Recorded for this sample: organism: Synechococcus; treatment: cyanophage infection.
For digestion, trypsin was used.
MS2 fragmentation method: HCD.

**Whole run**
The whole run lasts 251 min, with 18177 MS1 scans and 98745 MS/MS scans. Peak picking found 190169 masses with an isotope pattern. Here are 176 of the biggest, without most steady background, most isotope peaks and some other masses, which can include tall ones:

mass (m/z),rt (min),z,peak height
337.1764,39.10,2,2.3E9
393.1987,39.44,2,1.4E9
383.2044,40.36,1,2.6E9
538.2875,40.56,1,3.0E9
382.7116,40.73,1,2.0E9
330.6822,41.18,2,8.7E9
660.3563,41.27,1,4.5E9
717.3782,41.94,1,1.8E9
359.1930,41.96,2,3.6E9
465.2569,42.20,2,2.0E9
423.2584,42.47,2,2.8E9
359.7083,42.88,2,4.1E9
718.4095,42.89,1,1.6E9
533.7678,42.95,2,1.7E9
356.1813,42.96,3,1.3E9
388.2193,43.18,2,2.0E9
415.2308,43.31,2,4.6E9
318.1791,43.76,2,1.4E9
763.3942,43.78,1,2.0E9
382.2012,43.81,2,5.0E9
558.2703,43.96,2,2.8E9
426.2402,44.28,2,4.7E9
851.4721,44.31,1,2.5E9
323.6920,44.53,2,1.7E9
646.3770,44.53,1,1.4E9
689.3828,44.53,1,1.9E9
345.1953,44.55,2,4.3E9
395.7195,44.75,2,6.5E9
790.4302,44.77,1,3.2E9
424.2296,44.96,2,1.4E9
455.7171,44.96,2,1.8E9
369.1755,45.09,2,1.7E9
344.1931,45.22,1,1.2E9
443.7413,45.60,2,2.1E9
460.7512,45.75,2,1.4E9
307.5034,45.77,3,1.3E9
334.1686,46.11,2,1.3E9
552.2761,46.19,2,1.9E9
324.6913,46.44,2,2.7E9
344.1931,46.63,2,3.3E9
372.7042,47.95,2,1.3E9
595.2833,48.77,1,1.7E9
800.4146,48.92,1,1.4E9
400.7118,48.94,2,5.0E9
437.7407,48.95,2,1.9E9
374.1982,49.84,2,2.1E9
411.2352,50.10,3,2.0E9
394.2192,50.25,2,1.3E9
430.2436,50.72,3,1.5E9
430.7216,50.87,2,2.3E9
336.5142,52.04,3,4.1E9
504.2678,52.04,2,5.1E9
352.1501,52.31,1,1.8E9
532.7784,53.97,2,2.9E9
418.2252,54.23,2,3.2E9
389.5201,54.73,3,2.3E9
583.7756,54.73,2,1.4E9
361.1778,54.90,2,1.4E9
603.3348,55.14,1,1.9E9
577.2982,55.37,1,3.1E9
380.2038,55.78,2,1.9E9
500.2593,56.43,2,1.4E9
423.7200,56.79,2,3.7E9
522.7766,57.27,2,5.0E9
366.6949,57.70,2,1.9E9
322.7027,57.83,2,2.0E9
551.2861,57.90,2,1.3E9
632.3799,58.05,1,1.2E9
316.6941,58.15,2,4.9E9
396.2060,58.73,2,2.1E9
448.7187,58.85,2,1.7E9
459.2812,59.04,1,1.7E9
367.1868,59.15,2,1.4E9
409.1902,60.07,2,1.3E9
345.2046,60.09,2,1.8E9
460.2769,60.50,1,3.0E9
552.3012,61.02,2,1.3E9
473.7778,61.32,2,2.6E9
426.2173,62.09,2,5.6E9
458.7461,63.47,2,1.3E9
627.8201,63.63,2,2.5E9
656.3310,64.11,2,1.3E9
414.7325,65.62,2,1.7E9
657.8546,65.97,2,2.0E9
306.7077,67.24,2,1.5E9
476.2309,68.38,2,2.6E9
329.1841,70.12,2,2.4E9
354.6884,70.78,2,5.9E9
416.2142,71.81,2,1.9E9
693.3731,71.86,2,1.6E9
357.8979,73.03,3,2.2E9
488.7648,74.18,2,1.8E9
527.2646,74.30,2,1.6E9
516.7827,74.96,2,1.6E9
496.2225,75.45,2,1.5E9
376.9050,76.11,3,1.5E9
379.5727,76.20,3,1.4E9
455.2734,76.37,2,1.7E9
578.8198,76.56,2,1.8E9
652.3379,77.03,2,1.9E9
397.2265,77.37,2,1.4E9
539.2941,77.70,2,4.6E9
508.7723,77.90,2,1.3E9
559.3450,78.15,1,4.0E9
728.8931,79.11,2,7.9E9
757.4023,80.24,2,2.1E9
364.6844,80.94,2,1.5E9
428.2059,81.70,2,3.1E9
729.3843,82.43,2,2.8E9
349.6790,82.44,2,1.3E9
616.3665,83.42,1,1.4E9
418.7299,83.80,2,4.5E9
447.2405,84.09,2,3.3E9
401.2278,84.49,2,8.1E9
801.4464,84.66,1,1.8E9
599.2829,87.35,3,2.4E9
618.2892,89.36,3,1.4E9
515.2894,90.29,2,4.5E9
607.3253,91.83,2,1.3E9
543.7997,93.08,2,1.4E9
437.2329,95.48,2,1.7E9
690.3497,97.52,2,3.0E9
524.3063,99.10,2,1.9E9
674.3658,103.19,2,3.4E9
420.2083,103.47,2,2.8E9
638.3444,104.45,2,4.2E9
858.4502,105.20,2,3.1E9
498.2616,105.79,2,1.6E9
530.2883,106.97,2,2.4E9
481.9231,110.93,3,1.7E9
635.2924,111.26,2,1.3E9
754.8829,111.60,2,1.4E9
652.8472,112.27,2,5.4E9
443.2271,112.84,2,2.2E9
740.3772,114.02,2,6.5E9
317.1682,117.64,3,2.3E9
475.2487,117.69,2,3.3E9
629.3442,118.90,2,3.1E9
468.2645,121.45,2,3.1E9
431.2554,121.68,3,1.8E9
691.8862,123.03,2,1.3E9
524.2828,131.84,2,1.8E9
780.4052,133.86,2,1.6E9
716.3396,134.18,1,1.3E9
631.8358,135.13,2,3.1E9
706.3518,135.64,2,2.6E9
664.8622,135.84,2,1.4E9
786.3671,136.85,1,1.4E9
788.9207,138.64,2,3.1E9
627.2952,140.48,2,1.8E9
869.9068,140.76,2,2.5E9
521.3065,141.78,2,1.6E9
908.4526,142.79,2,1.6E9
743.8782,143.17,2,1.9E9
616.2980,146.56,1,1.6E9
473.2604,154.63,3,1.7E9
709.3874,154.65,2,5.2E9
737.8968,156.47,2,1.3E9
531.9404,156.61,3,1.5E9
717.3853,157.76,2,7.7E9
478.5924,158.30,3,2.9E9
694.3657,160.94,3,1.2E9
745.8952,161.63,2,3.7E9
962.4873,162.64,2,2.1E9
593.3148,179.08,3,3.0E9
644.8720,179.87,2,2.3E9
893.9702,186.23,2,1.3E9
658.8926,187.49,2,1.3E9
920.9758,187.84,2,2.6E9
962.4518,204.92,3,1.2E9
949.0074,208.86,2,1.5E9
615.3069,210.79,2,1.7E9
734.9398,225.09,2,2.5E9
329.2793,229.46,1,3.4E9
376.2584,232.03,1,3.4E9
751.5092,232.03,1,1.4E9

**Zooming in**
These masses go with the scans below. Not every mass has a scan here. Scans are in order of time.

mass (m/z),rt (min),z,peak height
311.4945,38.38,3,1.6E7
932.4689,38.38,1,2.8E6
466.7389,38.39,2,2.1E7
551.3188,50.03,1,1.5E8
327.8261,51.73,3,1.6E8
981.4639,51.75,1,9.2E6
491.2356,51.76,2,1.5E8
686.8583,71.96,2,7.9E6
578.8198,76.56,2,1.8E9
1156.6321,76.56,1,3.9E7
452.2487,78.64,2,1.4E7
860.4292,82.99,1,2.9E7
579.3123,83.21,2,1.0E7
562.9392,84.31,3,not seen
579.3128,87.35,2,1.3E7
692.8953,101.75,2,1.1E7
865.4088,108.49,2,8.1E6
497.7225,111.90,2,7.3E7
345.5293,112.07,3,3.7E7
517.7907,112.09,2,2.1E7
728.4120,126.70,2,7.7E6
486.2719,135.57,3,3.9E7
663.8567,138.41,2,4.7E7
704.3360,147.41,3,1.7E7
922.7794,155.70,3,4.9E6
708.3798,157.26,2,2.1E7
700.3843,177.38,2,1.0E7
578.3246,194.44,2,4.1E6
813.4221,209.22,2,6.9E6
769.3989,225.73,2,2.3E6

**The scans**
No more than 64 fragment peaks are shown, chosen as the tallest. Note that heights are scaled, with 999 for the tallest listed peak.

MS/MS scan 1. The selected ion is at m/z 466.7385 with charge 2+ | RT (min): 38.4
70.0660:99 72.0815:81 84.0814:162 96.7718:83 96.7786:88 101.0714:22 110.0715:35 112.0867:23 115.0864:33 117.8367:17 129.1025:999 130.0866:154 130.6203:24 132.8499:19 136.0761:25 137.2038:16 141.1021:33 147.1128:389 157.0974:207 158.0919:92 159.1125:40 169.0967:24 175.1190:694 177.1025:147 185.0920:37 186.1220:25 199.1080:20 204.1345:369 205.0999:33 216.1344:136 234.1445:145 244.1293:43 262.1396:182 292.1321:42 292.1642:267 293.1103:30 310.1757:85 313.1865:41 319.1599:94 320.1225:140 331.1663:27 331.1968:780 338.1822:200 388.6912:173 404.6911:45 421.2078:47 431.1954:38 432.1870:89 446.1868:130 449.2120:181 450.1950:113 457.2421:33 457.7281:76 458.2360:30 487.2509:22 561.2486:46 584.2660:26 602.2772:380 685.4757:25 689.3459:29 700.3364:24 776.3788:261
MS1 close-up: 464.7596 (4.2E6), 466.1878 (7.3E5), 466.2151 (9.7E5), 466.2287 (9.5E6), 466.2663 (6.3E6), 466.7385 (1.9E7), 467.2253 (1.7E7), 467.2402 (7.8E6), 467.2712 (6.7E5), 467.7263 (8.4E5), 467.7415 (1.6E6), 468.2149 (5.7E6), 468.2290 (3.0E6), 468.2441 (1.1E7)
Annotated peaks: {"y1": 147.11, "y2": 234.14, "y3": 331.20, "y5": 561.25, "y6": 689.35, "y7": 776.38, "y7(2+)": 388.69, "b2": 157.10, "b3": 244.13, "b5": 487.25, "b6": 602.28, "y1-17": 130.09, "y3-18": 313.19, "b6-18": 584.27, "a2": 129.10, "a3": 216.13, "precursor-18(2+)": 457.73, "int. PS": 185.09, "int. SKDD": 446.19, "P immonium": 70.07, "V immonium": 72.08, "K-17 immonium": 84.08}
Peptide call: GVSKDDPSK 99%

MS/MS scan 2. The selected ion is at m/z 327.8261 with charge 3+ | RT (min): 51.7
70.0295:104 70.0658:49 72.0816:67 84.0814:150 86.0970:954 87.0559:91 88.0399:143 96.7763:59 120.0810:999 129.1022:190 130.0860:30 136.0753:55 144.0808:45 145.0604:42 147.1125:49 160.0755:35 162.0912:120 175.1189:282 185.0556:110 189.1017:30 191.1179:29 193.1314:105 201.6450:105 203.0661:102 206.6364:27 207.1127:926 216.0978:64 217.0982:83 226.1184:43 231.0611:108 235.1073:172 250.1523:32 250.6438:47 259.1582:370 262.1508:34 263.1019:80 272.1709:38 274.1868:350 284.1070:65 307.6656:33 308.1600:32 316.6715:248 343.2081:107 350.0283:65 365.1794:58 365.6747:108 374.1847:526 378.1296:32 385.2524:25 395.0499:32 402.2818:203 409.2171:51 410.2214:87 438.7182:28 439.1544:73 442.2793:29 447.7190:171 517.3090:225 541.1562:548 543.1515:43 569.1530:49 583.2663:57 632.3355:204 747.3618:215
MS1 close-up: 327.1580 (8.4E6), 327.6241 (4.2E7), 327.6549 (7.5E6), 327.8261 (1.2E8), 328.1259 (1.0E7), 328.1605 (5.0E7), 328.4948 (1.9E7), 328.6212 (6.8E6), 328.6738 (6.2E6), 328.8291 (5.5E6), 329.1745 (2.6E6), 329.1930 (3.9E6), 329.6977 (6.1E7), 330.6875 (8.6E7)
Annotated peaks: {"y1": 175.12, "y2": 274.19, "y3": 402.28, "y3(2+)": 201.65, "y4": 517.31, "y4(2+)": 259.16, "y5": 632.34, "y5(2+)": 316.67, "y6": 747.36, "y6(2+)": 374.18, "y7(2+)": 447.72, "b2": 235.11, "y3-17": 385.25, "y3-17(2+)": 193.13, "y4-18(2+)": 250.15, "y4-17(2+)": 250.64, "y5-18(2+)": 307.67, "y5-17(2+)": 308.16, "y6-18(2+)": 365.18, "y6-17(2+)": 365.67, "y7-18(2+)": 438.72, "b2-18": 217.10, "a2": 207.11, "int. DD-28": 203.07, "int. DD": 231.06, "int. FD": 263.10, "int. FDD": 378.13, "V immonium": 72.08, "K-17 immonium": 84.08, "D immonium": 88.04, "F immonium": 120.08}
Peptide call: SFDDDKVR 99%

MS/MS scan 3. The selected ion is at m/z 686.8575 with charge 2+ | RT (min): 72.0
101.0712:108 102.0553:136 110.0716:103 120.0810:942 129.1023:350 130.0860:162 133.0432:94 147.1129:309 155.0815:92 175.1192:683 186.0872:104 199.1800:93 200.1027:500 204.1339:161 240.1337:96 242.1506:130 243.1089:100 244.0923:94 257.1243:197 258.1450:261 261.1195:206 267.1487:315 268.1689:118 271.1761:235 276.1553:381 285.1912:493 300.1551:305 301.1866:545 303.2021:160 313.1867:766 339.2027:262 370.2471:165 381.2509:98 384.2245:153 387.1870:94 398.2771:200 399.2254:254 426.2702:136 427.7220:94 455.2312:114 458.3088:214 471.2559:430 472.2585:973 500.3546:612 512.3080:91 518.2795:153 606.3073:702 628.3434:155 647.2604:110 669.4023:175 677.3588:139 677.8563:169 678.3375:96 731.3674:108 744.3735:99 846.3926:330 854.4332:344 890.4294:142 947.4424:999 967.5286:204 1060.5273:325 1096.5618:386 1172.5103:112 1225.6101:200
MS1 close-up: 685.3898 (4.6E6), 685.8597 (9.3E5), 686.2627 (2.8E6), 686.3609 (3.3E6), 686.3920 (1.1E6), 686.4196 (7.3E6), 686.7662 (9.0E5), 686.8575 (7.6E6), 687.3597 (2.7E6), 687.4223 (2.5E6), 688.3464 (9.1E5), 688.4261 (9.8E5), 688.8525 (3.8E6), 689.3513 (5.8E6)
Annotated peaks: {"y1": 147.11, "y2": 276.16, "y4": 518.28, "y6": 744.37, "b6": 628.34, "b8": 854.43, "b8(2+)": 427.72, "b9": 967.53, "b10": 1096.56, "b11": 1225.61, "y1-18": 129.10, "y1-17": 130.09, "y2-18": 258.15, "y3-18": 387.19, "precursor-18(2+)": 677.36, "precursor-17(2+)": 677.86, "E immonium": 102.06}
Peptide call: ALRGETPELEEK picked at isotope +1 70%

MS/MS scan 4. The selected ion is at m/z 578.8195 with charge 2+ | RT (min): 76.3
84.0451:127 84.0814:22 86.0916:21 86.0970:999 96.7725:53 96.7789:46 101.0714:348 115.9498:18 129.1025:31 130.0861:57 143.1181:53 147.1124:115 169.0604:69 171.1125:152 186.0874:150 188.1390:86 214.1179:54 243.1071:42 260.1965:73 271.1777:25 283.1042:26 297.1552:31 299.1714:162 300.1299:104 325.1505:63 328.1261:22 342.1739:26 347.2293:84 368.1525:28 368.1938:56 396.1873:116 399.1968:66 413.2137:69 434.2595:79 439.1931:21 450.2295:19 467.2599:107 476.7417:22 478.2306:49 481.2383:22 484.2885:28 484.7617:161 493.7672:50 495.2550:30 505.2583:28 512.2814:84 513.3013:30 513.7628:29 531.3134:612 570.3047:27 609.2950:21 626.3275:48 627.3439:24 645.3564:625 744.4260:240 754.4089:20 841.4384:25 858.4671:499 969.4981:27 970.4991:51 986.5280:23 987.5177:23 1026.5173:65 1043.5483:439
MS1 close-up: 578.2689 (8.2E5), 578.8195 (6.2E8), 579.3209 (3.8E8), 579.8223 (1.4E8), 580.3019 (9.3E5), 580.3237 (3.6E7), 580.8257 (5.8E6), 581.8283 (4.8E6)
Annotated peaks: {"y1": 147.11, "y2": 260.20, "y3": 347.23, "y4": 434.26, "y5": 531.31, "y6": 645.36, "y7": 744.43, "y8": 858.47, "y9": 986.53, "y9(2+)": 493.77, "y10": 1043.55, "b2": 171.11, "b3": 299.17, "b4": 413.21, "b5": 512.28, "b6": 626.33, "y1-18": 129.10, "y1-17": 130.09, "y5-18": 513.30, "y6-18": 627.34, "y8-17": 841.44, "y9-17": 969.50, "y9-18(2+)": 484.76, "y10-17": 1026.52, "y10-17(2+)": 513.76, "b4-17": 396.19, "b5-17": 495.26, "b6-17": 609.30, "a2": 143.12, "a3": 271.18, "a5": 484.29, "precursor-17(2+)": 570.30, "int. GQ": 186.09, "int. NV": 214.12, "int. QN": 243.11, "int. GQN": 300.13, "int. GQNV": 399.20, "Q-17 immonium": 84.05, "K-17 immonium": 84.08, "L/I immonium": 86.10, "Q immonium": 101.07}
Peptide call: IGQNVNPSSIK 99%

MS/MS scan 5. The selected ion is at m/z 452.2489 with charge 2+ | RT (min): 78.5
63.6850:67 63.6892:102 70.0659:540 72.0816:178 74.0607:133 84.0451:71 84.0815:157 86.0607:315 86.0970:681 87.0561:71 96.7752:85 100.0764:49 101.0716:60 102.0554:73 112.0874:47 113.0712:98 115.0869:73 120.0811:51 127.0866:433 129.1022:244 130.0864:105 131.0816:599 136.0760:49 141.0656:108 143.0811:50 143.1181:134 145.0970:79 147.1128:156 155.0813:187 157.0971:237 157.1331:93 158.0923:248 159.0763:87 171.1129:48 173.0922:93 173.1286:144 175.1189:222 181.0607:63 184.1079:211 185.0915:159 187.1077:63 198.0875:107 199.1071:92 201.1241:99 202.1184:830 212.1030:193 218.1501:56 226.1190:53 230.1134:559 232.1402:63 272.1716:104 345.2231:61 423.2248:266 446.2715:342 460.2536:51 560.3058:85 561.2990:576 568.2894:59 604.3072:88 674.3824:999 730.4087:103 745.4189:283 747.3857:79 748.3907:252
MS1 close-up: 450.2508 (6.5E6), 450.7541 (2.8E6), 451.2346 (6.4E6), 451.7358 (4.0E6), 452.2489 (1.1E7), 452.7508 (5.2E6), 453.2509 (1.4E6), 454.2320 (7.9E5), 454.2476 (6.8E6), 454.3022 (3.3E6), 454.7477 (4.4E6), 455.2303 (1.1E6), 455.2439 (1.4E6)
Annotated peaks: {"y1": 175.12, "y2": 232.14, "y3": 345.22, "y4": 446.27, "y5": 561.30, "y6": 674.38, "y7": 745.42, "b1": 159.08, "b2": 230.11, "y1-17": 158.09, "b2-18": 212.10, "a1": 131.08, "a2": 202.12, "int. IG-28": 143.12, "int. IG": 171.11, "T immonium": 74.06, "L/I immonium": 86.10, "R-17 immonium": 112.09}
Peptide call: (cam)-TALDTIGR 85%

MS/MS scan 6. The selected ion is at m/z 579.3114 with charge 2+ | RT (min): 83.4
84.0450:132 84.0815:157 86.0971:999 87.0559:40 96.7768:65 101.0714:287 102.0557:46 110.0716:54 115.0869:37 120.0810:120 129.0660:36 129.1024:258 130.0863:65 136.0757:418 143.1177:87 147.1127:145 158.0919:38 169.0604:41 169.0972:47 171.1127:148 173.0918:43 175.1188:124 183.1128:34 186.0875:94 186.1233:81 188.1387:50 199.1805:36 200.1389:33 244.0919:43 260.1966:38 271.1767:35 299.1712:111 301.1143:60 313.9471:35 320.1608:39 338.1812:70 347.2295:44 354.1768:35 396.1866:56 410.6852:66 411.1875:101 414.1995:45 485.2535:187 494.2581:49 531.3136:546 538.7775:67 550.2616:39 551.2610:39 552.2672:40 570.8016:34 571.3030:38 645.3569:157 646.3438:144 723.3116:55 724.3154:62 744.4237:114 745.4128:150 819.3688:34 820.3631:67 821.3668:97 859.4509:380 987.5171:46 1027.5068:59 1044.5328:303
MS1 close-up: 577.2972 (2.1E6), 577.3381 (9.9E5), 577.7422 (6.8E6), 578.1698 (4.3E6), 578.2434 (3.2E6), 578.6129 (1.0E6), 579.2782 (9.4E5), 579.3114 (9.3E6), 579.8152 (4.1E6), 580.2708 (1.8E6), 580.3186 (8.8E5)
Against scan 4, the neutral mass is about 0.98 Da heavier. Shared peaks include that scan's b2, b3, y1, y2, y3, y5, y6 and y7. Moved by the same mass, divided by the ion's charge: that scan's b4 to 414.20, y8 to 859.45, y9 to 987.52, y9(2+) to 494.26, y10 to 1044.53.
Annotated peaks: {"y1": 147.11, "y2": 260.20, "y3": 347.23, "y5": 531.31, "y6": 645.36, "y7": 744.42, "y8": 859.45, "y9": 987.52, "y9(2+)": 494.26, "y10": 1044.53, "b2": 171.11, "b3": 299.17, "b4": 414.20, "y1-18": 129.10, "y1-17": 130.09, "y9-18(2+)": 485.25, "y10-17": 1027.51, "b4-18": 396.19, "a2": 143.12, "a3": 271.18, "precursor-17(2+)": 570.80, "int. GQ-28": 158.09, "int. GQ": 186.09, "int. QN(deam)": 244.09, "int. GQN(deam)": 301.11, "Q-17 immonium": 84.05, "K-17 immonium": 84.08, "L/I immonium": 86.10, "N immonium": 87.06, "Q immonium": 101.07, "precursor-17(2+)+i": 571.30}
Peptide call: IGQN(deam)VNPSSIK 85%; IGQNVN(deam)PSSIK 15%

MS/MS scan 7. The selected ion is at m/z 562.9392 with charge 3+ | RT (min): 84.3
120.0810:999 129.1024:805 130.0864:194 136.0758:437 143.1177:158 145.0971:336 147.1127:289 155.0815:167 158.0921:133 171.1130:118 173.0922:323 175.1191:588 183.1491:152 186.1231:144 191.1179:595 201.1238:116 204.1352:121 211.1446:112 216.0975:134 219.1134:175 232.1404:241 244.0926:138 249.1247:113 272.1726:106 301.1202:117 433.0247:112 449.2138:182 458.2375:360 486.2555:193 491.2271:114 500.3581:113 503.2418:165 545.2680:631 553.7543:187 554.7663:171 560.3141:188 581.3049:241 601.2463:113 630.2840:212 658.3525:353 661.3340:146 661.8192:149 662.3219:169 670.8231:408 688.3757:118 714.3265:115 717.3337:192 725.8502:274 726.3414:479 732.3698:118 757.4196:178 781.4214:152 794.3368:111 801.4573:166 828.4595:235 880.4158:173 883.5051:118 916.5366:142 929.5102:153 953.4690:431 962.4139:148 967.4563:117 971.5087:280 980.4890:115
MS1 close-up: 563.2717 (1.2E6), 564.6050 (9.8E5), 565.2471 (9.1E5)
Annotated peaks: {"y1": 175.12, "y2": 232.14, "y4": 458.24, "y5": 545.27, "y6": 658.35, "y7": 757.42, "y8": 828.46, "y9": 929.51, "y13(2+)": 670.82, "b2": 219.11, "y1-17": 158.09, "y13-18(2+)": 661.82, "y14-18(2+)": 725.85, "y14-17(2+)": 726.34, "a2": 191.12, "int. AV-28": 143.12, "int. TA-28": 145.10, "int. TA-18": 155.08, "int. AV": 171.11, "int. TA": 173.09, "int. IS": 201.12, "F immonium": 120.08, "y13-18(2+)+i": 662.32}
Peptide call: AFQGGC(cam)HTAVISPEGR 99%

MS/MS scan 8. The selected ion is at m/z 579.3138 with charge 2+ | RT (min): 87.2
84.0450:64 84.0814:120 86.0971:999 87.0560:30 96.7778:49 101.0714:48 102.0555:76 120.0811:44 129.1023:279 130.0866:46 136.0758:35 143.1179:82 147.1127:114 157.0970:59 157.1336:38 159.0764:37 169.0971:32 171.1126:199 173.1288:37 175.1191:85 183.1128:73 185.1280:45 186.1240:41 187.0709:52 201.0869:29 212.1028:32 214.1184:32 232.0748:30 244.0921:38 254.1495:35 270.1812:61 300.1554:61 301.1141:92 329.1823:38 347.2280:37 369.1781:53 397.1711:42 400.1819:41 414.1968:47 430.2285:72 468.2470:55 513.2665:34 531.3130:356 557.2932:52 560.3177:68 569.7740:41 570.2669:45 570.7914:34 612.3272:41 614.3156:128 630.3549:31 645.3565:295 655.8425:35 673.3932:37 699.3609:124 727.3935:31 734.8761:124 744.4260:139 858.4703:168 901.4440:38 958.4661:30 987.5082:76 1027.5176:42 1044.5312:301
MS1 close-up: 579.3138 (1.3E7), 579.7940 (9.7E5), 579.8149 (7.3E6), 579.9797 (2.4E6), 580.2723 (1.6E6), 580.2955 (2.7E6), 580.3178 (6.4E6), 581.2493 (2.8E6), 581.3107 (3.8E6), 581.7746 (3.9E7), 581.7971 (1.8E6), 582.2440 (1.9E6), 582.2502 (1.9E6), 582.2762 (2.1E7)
The same precursor as scan 6, but 4 min later. A modification may sit on another residue here, which would move the fragments between the two sites. Recurring here: scan 6's b4, y1, y3, y5, y6, y7, y9 and y10.
Annotated peaks: {"y1": 147.11, "y3": 347.23, "y5": 531.31, "y6": 645.36, "y7": 744.43, "y8": 858.47, "y9": 987.51, "y10": 1044.53, "b2": 171.11, "b3": 300.16, "b4": 414.20, "b5": 513.27, "y1-18": 129.10, "y1-17": 130.09, "y7-17": 727.39, "b4-17": 397.17, "a2": 143.12, "int. GQ(deam)-28": 159.08, "int. NV-28": 186.12, "int. GQ(deam)": 187.07, "int. NP": 212.10, "int. NV": 214.12, "int. Q(deam)N": 244.09, "int. GQ(deam)N": 301.11, "int. GQ(deam)NV": 400.18, "K-17 immonium": 84.08, "L/I immonium": 86.10, "N immonium": 87.06}
Peptide call: IGQ(deam)NVNPSSIK 99%

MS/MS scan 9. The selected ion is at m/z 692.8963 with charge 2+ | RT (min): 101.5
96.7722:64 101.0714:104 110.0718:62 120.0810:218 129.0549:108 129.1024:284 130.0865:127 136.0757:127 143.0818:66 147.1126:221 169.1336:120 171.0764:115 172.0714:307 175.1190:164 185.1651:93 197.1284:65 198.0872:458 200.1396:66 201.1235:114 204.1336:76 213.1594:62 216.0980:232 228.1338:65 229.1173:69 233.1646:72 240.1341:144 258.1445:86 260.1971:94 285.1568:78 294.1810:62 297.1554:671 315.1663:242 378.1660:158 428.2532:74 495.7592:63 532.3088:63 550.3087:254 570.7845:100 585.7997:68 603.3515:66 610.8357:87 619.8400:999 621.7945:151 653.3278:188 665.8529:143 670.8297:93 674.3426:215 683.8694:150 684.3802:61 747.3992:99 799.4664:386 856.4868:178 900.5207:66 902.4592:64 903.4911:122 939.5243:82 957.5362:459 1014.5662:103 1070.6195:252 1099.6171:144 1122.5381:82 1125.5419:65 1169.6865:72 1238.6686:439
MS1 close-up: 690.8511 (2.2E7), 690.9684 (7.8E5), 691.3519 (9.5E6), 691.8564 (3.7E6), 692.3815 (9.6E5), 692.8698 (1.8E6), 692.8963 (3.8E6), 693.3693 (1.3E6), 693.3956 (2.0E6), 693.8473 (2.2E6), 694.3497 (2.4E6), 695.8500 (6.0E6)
Annotated peaks: {"y1": 147.11, "y5": 532.31, "y6": 603.35, "y8": 799.47, "y9": 900.52, "y10": 957.54, "y11": 1070.62, "y12": 1169.69, "b2": 216.10, "b3": 315.17, "b4": 428.25, "b13": 1238.67, "y1-18": 129.10, "y1-17": 130.09, "y10-18": 939.52, "b2-18": 198.09, "b3-18": 297.16, "precursor-17(2+)": 684.38, "int. VAS-18": 240.13, "int. VAS": 258.14, "Q immonium": 101.07}
Peptide call: (cam)-GTVIGTPVASAQVK 70%

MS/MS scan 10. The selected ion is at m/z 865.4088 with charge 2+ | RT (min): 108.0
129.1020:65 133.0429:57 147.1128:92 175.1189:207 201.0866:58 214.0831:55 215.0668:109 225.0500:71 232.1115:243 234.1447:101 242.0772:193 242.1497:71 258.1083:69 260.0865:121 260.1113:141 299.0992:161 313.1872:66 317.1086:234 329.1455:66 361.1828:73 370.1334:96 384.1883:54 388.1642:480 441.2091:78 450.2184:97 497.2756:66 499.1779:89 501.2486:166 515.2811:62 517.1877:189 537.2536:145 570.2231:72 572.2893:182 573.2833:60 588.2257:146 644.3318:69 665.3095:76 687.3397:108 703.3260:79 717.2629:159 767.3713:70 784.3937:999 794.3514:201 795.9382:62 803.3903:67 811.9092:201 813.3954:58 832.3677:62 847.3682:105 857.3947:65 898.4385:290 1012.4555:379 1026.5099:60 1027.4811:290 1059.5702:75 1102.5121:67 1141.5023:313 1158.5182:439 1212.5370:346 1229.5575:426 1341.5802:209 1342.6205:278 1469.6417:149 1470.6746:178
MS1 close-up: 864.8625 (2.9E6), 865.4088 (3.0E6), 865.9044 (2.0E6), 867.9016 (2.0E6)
Annotated peaks: {"y1": 175.12, "y3": 361.18, "y6": 687.34, "y7": 784.39, "y8": 898.44, "y9": 1027.48, "y10": 1158.52, "y11": 1229.56, "b3": 388.16, "b4": 501.25, "b5": 572.29, "b6": 703.33, "b7": 832.37, "y7-17": 767.37, "y7-17(2+)": 384.19, "y8-17(2+)": 441.21, "y10-17": 1141.50, "y11-17": 1212.54, "a1": 133.04, "a2": 232.11, "int. QL": 242.15, "int. QLA": 313.19}
Peptide call: C(cam)VQLAMENPPTQGER 90%

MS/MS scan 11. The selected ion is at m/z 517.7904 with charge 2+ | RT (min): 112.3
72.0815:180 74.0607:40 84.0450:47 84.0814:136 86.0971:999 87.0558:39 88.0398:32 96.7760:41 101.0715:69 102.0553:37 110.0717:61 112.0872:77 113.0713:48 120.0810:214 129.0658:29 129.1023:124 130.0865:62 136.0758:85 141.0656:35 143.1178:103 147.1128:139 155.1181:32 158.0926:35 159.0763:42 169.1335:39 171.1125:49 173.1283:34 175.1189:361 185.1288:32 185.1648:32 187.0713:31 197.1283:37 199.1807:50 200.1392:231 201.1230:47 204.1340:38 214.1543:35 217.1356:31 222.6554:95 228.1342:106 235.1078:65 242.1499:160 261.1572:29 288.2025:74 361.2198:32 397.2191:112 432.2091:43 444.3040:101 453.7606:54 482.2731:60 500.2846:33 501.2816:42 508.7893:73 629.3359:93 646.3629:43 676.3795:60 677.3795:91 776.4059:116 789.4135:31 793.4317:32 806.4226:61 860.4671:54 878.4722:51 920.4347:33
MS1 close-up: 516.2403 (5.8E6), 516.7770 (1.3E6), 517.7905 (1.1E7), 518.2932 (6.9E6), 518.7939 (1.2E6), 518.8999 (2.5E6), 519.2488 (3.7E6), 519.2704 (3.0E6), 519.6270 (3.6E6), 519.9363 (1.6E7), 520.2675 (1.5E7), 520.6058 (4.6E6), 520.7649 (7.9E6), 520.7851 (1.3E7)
Annotated peaks: {"y1": 175.12, "y3": 444.30, "y5": 646.36, "y6": 793.43, "y6(2+)": 397.22, "y7(2+)": 453.76, "y8(2+)": 482.27, "b2": 129.07, "b3": 242.15, "b8": 860.47, "y1-17": 158.09, "y5-17": 629.34, "y6-17": 776.41, "a2": 101.07, "a3": 214.15, "precursor-18(2+)": 508.79, "int. GI-28": 143.12, "int. GI": 171.11, "int. FS": 235.11, "int. IF": 261.16, "L/I immonium": 86.10, "D immonium": 88.04, "R-17 immonium": 112.09, "F immonium": 120.08}
Peptide call: AGIFSDLRR 98%

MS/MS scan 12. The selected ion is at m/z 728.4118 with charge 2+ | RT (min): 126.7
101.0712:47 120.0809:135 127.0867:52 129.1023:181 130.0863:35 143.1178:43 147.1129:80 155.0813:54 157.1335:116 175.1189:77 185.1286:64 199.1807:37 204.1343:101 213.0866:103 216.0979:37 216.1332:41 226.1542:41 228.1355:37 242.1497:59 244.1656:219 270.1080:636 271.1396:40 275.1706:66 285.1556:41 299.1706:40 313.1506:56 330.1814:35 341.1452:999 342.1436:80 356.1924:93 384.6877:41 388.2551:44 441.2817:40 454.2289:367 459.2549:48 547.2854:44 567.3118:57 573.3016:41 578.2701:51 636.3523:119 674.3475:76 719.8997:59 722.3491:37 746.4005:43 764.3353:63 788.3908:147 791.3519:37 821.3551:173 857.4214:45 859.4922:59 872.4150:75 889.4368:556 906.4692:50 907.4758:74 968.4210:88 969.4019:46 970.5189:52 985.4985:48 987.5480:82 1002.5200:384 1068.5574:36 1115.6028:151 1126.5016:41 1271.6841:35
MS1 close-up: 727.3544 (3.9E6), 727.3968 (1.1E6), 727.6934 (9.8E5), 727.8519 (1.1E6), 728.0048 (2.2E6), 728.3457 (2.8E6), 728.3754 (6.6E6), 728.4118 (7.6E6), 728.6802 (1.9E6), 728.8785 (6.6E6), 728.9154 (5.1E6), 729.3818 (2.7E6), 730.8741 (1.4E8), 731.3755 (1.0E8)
Annotated peaks: {"y1": 147.11, "y2": 204.13, "y3": 275.17, "y4": 388.26, "y7": 746.40, "y8": 859.49, "y9": 987.55, "y12": 1271.68, "y12(2+)": 636.35, "b2": 185.13, "b3": 299.17, "b4": 356.19, "b10": 1068.56, "y1-18": 129.10, "y1-17": 130.09, "y9-17": 970.52, "a2": 157.13, "precursor-17(2+)": 719.90, "Q immonium": 101.07}
Peptide call: ALNGIQLDKDLAGK 99%

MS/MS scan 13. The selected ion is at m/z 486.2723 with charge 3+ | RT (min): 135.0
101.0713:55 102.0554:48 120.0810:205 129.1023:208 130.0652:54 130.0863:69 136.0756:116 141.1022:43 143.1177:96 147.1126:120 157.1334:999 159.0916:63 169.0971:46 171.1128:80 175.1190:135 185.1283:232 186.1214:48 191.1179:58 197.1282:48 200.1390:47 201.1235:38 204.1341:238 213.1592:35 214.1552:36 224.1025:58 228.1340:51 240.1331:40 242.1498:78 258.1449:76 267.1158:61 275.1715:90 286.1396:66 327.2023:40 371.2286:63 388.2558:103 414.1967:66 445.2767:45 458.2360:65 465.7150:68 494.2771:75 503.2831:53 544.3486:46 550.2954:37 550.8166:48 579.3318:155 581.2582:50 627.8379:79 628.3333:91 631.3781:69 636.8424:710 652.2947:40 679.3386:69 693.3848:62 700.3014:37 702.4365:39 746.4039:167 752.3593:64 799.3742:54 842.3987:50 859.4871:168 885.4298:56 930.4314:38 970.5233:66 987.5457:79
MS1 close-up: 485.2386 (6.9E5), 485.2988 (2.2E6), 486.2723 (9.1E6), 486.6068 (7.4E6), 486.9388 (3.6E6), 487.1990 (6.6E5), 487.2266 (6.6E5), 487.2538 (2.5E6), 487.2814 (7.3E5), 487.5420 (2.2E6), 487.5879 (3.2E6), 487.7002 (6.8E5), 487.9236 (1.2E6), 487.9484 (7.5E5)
Compared with scan 12, the neutral mass is about 0.99 Da heavier. Recurring here: scan 12's b2, y1, y2, y3, y4, y7, y8 and y9. Moved by the same mass, divided by the ion's charge: that scan's y12(2+) to 636.84.
Annotated peaks: {"y1": 147.11, "y2": 204.13, "y3": 275.17, "y4": 388.26, "y5": 503.28, "y6": 631.38, "y7": 746.40, "y8": 859.49, "y9": 987.55, "y9(2+)": 494.28, "y10(2+)": 550.82, "y11(2+)": 579.33, "y12(2+)": 636.84, "y13(2+)": 693.38, "b2": 185.13, "y1-18": 129.10, "y1-17": 130.09, "y3-17": 258.14, "y4-17": 371.23, "y9-17": 970.52, "y12-18(2+)": 627.84, "y12-17(2+)": 628.33, "a2": 157.13, "int. GI-28": 143.12, "int. GI": 171.11, "int. IQ-28": 214.16, "int. IQ": 242.15, "int. LN(deam)G": 286.14, "int. N(deam)GIQ": 414.20, "Q immonium": 101.07}
Peptide call: ALN(deam)GIQLDKDLAGK 99%

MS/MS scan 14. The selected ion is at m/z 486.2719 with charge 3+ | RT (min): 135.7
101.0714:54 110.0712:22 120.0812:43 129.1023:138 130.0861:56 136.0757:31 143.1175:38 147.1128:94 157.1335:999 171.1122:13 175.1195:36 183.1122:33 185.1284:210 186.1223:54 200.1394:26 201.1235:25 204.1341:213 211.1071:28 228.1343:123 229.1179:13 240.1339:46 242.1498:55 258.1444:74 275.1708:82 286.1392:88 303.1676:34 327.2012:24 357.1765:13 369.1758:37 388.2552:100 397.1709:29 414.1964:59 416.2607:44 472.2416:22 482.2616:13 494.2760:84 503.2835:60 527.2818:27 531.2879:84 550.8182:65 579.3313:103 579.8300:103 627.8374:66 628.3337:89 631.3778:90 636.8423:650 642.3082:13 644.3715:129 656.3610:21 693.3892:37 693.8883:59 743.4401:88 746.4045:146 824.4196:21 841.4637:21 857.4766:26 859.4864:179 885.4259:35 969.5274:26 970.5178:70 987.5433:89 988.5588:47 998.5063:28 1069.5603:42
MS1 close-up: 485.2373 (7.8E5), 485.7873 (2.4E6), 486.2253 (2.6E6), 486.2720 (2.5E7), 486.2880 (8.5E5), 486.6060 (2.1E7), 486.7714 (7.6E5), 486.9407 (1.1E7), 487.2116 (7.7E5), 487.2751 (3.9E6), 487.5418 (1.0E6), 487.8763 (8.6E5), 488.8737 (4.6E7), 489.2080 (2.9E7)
Same precursor as scan 13. The peaks in common include that scan's y7, y8, y9, y9(2+), y10(2+), y11(2+), y12(2+) and y13(2+).
Annotated peaks: {"y1": 147.11, "y2": 204.13, "y3": 275.17, "y4": 388.26, "y5": 503.28, "y6": 631.38, "y7": 746.40, "y8": 859.49, "y9": 987.54, "y9(2+)": 494.28, "y10(2+)": 550.82, "y11(2+)": 579.33, "y12(2+)": 636.84, "y13(2+)": 693.39, "b2": 185.13, "b4": 357.18, "b10": 1069.56, "y1-18": 129.10, "y1-17": 130.09, "y2-18": 186.12, "y3-17": 258.14, "y9-18": 969.53, "y9-17": 970.52, "y12-18(2+)": 627.84, "y12-17(2+)": 628.33, "a2": 157.13, "int. GI-28": 143.12, "int. GI": 171.11, "int. LN(deam)-28": 201.12, "int. LN(deam)": 229.12, "int. IQ": 242.15, "int. LN(deam)G": 286.14, "int. N(deam)GIQ": 414.20, "int. LDKD": 472.24, "Q immonium": 101.07, "y11(2+)+i": 579.83, "y13(2+)+i": 693.89}
Peptide call: ALN(deam)GIQLDKDLAGK 98%

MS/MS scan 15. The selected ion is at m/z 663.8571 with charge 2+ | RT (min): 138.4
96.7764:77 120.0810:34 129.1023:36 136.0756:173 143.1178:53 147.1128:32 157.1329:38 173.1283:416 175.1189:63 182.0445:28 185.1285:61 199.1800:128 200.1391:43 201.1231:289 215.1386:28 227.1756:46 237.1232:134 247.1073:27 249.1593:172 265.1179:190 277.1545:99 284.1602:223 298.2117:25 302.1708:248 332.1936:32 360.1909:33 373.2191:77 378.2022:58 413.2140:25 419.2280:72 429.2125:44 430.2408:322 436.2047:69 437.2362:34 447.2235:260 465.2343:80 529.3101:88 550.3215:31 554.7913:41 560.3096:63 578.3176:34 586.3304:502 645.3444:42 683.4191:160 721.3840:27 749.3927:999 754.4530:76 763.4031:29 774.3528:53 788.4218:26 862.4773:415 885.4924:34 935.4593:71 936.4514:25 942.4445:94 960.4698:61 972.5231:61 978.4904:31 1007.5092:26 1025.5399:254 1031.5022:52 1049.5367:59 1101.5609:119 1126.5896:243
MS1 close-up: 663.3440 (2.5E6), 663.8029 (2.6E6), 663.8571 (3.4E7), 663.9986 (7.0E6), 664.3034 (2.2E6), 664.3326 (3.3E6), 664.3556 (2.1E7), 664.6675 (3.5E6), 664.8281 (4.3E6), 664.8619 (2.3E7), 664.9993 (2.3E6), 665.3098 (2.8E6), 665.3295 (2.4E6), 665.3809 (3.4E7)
Annotated peaks: {"y1": 175.12, "y3": 373.22, "y4": 430.24, "y5": 529.31, "y6": 586.33, "y7": 749.39, "y8": 862.48, "y9": 1025.54, "y10": 1126.59, "b2": 201.12, "b3": 302.17, "b4": 465.23, "b5": 578.32, "y4-17": 413.21, "y10-18(2+)": 554.79, "b3-18": 284.16, "b4-18": 447.22, "b5-18": 560.31, "a2": 173.13, "a4": 437.24, "a5": 550.32, "int. LT": 215.14, "int. TY-28": 237.12, "int. TY-18": 247.11, "int. YI-28": 249.16, "int. TY": 265.12, "int. YI": 277.15, "int. LTY-18": 360.19, "int. LTY": 378.20, "Y immonium": 136.08}
Peptide call: SLTYIYGVGPTR 99%

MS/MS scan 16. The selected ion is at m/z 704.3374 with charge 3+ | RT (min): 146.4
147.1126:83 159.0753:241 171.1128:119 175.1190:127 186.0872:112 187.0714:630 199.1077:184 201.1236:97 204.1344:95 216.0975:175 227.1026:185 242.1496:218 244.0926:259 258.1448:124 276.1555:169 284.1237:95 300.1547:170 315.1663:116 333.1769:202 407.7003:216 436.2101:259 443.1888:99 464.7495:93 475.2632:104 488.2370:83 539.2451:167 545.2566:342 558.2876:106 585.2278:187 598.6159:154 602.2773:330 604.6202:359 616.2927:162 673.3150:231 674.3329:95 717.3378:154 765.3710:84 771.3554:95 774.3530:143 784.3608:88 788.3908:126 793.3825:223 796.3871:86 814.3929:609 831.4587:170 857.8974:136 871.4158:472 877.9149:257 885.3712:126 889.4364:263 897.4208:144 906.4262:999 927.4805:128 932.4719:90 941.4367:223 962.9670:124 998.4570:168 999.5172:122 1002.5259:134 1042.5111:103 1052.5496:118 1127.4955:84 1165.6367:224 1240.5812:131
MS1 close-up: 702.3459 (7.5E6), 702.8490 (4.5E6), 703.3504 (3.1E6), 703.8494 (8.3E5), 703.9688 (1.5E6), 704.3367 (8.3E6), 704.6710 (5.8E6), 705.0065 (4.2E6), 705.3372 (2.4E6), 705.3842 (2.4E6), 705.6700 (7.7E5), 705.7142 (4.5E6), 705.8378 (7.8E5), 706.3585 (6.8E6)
Annotated peaks: {"y1": 147.11, "y2": 276.16, "y4": 488.24, "y5": 545.26, "y6": 616.29, "y7": 717.34, "y8": 814.39, "y8(2+)": 407.70, "y9": 927.48, "y10": 1042.51, "y14(2+)": 793.38, "y15(2+)": 857.90, "y16(2+)": 906.43, "y16(3+)": 604.62, "y17(2+)": 962.97, "b2": 187.07, "b3": 300.15, "y2-18": 258.14, "y8-18": 796.39, "y16-18(2+)": 897.42, "a2": 159.08, "int. PT-28": 171.11, "int. PT": 199.11, "int. PE": 227.10, "int. PEG": 284.12, "int. PTAGPD": 539.25, "int. PEGWD": 585.23}
Peptide call: GELPEGWDK(cam)DLPTAGPDEK 35%; GELPEGWD(cam)KDLPTAGPDEK 25%

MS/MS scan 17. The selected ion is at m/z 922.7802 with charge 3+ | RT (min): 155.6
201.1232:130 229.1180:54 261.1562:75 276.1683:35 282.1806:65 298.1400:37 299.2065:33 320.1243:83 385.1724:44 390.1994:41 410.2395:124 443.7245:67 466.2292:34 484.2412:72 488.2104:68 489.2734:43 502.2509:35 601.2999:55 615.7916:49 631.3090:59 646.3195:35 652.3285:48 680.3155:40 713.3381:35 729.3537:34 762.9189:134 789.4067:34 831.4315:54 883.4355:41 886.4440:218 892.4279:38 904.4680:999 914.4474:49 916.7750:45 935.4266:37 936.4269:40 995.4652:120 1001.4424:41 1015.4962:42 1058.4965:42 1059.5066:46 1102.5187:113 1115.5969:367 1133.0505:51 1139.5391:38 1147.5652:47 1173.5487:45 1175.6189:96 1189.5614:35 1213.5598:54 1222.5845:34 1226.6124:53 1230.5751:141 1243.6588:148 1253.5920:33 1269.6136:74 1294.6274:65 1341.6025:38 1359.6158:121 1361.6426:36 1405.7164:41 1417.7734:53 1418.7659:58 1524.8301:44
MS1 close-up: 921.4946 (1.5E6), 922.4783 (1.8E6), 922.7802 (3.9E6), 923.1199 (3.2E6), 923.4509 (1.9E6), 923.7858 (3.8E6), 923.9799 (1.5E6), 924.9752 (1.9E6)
Annotated peaks: {"y2": 261.16, "y3": 390.20, "y4": 489.27, "y5": 652.33, "y7": 886.44, "y7(2+)": 443.72, "y8": 1015.50, "y9": 1102.52, "y10": 1173.55, "y11": 1230.58, "y11(2+)": 615.79, "y12": 1359.62, "y12(2+)": 680.32, "y18(2+)": 995.47, "y19(2+)": 1059.51, "y20(2+)": 1133.05, "y23(2+)": 1269.61, "b2": 229.12, "b5": 502.25, "b11": 1147.57, "b12": 1294.63, "b21(2+)": 1139.54, "b23(2+)": 1253.59, "y11-17": 1213.56, "y12-18": 1341.60, "b3-18": 298.14, "b4-18": 385.17, "b5-18": 484.24, "b6-18": 631.31, "a2": 201.12, "precursor-18(3+)": 916.78}
Peptide call: EVSSVFKPGESFIEGASEPHYVENK 99%

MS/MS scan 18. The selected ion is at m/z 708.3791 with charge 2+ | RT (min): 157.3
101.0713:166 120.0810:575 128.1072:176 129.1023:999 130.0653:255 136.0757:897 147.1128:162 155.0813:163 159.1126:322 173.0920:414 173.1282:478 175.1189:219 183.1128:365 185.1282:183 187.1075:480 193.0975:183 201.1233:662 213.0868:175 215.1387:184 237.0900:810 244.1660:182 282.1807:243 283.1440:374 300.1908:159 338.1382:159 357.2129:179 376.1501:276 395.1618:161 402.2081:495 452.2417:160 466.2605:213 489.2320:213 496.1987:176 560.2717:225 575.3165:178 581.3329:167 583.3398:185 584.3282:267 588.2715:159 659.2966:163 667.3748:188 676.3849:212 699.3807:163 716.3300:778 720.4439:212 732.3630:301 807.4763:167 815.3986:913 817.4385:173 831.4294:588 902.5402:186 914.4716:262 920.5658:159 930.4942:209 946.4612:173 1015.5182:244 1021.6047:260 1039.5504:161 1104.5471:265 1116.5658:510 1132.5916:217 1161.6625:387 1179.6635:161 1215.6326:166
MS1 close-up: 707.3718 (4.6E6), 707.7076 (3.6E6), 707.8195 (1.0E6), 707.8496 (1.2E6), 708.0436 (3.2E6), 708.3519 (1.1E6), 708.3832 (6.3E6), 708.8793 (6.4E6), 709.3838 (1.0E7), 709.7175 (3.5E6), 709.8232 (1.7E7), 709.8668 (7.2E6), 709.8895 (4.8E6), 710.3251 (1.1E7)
Annotated peaks: {"y2": 237.09, "y3": 338.14, "y4": 395.16, "y5": 496.20, "y9": 946.46, "y11": 1116.57, "y12": 1215.63, "b2": 201.12, "b3": 300.19, "b4": 357.21, "b7": 720.44, "b8": 807.48, "b9": 920.57, "b10": 1021.60, "b12": 1179.66, "y2-64": 173.09, "b2-18": 183.11, "b3-18": 282.18, "b9-18": 902.54, "b12-18": 1161.66, "b12-18(2+)": 581.33, "a2": 173.13, "precursor-64(2+)": 676.38, "precursor-18(2+)": 699.38}
Peptide call: VTVGILHSLTGTM(ox)A 99%

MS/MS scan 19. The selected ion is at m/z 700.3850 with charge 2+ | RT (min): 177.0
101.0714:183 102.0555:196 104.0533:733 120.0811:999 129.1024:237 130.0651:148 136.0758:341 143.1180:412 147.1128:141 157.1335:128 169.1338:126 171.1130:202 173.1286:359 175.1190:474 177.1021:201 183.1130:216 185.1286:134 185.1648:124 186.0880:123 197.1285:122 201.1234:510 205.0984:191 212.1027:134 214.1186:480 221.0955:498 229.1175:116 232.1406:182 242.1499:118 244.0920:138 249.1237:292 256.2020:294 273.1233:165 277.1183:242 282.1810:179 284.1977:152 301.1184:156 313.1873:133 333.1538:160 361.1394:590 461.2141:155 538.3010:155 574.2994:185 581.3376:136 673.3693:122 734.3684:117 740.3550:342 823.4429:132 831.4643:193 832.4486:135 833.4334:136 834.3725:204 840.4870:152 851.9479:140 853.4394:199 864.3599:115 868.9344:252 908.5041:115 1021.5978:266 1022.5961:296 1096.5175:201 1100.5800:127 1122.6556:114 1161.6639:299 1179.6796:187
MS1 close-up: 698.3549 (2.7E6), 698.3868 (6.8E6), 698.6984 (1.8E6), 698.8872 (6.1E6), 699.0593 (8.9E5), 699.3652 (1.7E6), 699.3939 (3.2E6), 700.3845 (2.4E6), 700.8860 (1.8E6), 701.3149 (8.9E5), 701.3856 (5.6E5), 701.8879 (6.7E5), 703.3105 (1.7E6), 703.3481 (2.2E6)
Relative to scan 18, the neutral mass is about 15.99 Da lighter. Shared peaks include that scan's b2, b10 and b12. Shifted by that mass: that scan's y2 to 221.10, y11 to 1100.58.
Annotated peaks: {"y2": 221.10, "y11": 1100.58, "b2": 201.12, "b10": 1021.60, "b12": 1179.68, "b2-18": 183.11, "b3-18": 282.18, "b12-18": 1161.66, "b12-18(2+)": 581.34, "a2": 173.13, "int. GIL": 284.20, "M immonium": 104.05, "b10+i": 1022.60}
Peptide call: VTVGILHSLTGTMA 65%

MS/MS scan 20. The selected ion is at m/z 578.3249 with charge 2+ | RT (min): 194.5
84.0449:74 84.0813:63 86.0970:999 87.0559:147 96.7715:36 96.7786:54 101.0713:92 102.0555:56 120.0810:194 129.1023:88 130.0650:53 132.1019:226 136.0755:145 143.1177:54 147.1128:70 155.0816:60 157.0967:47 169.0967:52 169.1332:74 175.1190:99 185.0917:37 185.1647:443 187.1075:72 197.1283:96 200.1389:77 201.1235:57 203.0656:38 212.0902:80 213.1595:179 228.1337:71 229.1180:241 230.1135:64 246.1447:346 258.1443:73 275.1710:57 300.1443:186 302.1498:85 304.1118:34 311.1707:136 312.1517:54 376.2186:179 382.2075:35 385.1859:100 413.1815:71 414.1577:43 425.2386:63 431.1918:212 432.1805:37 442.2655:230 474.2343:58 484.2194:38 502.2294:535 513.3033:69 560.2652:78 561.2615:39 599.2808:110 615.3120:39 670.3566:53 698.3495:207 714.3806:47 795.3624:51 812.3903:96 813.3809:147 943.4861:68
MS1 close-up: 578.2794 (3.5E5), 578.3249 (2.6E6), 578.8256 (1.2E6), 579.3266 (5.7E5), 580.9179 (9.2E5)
Annotated peaks: {"y1": 132.10, "y2": 246.14, "y4": 442.27, "y5": 513.30, "y9": 943.49, "b2": 213.16, "b7": 714.38, "y2-18": 228.13, "y2-17": 229.12, "y4-17": 425.24, "a2": 185.16, "int. PG": 155.08, "int. AP": 169.10, "int. VP-28": 169.13, "int. VP": 197.13, "int. PGF": 302.15, "int. PVN": 311.17, "int. APVN": 382.21, "int. PGFE": 431.19, "int. PGFEA": 502.23, "int. PGFEAP": 599.28, "E-18 immonium": 84.04, "L/I immonium": 86.10, "N immonium": 87.06, "E immonium": 102.06, "F immonium": 120.08}
Peptide call: LVPGFEAPVNL 99%

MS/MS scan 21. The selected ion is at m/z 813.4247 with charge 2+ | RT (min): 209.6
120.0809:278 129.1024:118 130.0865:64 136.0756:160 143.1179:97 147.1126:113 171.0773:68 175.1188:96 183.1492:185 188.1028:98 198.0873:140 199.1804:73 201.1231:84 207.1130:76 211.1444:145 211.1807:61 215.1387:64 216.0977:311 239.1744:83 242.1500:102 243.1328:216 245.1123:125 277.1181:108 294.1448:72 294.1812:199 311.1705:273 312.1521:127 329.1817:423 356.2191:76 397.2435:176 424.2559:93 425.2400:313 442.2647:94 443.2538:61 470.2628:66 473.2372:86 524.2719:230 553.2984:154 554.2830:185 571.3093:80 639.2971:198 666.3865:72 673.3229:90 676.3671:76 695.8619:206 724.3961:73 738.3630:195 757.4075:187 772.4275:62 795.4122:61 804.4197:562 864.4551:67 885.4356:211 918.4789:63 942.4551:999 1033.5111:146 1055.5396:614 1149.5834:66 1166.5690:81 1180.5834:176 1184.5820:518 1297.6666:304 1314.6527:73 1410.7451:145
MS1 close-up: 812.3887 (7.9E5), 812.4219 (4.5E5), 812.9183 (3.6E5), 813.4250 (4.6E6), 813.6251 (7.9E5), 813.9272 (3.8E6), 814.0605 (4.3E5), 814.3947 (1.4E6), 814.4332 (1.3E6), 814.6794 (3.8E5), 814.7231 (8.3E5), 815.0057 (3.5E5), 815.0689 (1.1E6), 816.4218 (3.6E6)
Annotated peaks: {"y1": 147.11, "y2": 294.18, "y4": 524.27, "y5": 639.30, "y6": 738.36, "y7": 885.44, "y8": 942.46, "y9": 1055.54, "y10": 1184.58, "y11": 1297.67, "y12": 1410.75, "b2": 216.10, "b3": 329.18, "b4": 442.26, "b5": 571.31, "y1-18": 129.10, "y1-17": 130.09, "y10-18": 1166.57, "b2-18": 198.09, "b3-18": 311.17, "b3-17": 312.15, "b4-18": 424.26, "b4-17": 425.24, "b5-18": 553.30, "b5-17": 554.28, "b6-18": 666.39, "b12-18": 1314.65, "a2": 188.10, "precursor-18(2+)": 804.42, "int. SL": 201.12, "int. LE-28": 215.14, "int. LE": 243.13, "int. EF": 277.12, "int. LLE": 356.22, "F immonium": 120.08}
Peptide call: QSLLELGFVDTEFK 99%

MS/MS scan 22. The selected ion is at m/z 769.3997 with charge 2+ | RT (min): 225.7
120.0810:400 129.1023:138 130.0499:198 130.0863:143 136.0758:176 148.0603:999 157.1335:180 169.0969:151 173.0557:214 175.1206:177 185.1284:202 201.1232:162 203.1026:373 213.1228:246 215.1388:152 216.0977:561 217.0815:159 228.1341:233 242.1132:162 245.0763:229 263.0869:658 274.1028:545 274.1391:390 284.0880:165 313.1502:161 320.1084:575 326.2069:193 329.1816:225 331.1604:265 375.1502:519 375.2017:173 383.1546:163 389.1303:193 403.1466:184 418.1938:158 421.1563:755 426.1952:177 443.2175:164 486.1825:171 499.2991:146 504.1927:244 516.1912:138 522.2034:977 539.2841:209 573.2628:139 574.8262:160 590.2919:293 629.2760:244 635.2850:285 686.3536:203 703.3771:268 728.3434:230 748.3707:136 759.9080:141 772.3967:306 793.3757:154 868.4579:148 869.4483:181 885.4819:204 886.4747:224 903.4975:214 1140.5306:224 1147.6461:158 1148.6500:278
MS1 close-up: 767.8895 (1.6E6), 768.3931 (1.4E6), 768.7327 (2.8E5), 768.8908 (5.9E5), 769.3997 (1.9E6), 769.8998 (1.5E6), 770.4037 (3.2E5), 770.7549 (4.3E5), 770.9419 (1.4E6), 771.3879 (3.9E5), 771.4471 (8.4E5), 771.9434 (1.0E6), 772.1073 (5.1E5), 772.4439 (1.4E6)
Annotated peaks: {"y1": 148.06, "y2": 263.09, "y3": 320.11, "y4": 421.16, "y5": 522.20, "y6": 635.29, "y7": 748.37, "b2": 216.10, "b3": 329.18, "b5": 590.29, "b6": 703.38, "b8": 903.50, "y1-18": 130.05, "y2-18": 245.08, "y4-18": 403.15, "y5-18": 504.19, "b4-17": 426.20, "b5-17": 573.26, "b6-17": 686.35, "b7-18": 772.40, "b8-18": 885.48, "int. GD": 173.06, "int. LS": 201.12, "int. TT": 203.10, "int. IT": 215.14, "int. NL": 228.13, "int. TGD": 274.10, "int. TTGD": 375.15, "int. LNF": 375.20, "F immonium": 120.08}
Peptide call: TNLNFLSLITTGDE 90%

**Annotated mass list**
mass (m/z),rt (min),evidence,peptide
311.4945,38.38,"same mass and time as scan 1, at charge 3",GVSKDDPSK
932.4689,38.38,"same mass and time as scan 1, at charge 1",GVSKDDPSK
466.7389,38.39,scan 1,GVSKDDPSK
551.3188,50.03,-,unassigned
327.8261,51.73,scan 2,SFDDDKVR
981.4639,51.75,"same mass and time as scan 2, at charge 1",SFDDDKVR
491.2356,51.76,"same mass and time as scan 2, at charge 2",SFDDDKVR
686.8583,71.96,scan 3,ALRGETPELEEK picked at isotope +1 (uncertain)
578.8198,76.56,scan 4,IGQNVNPSSIK
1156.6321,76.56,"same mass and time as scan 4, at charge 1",IGQNVNPSSIK
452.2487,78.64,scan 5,(cam)-TALDTIGR
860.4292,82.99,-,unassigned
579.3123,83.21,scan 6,IGQN(deam)VNPSSIK (site uncertain)
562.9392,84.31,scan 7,AFQGGC(cam)HTAVISPEGR
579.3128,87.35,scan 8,IGQ(deam)NVNPSSIK
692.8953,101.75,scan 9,(cam)-GTVIGTPVASAQVK (uncertain)
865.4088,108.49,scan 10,C(cam)VQLAMENPPTQGER
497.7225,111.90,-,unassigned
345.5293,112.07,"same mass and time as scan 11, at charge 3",AGIFSDLRR
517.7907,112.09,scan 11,AGIFSDLRR
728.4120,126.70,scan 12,ALNGIQLDKDLAGK
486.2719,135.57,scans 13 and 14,ALN(deam)GIQLDKDLAGK
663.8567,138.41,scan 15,SLTYIYGVGPTR
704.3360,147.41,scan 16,GELPEGWDK(cam)DLPTAGPDEK (only a guess)
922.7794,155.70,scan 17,EVSSVFKPGESFIEGASEPHYVENK
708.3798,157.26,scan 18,VTVGILHSLTGTM(ox)A
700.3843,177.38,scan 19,VTVGILHSLTGTMA (uncertain)
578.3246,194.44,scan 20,LVPGFEAPVNL
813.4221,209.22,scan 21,QSLLELGFVDTEFK
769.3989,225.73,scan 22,TNLNFLSLITTGDE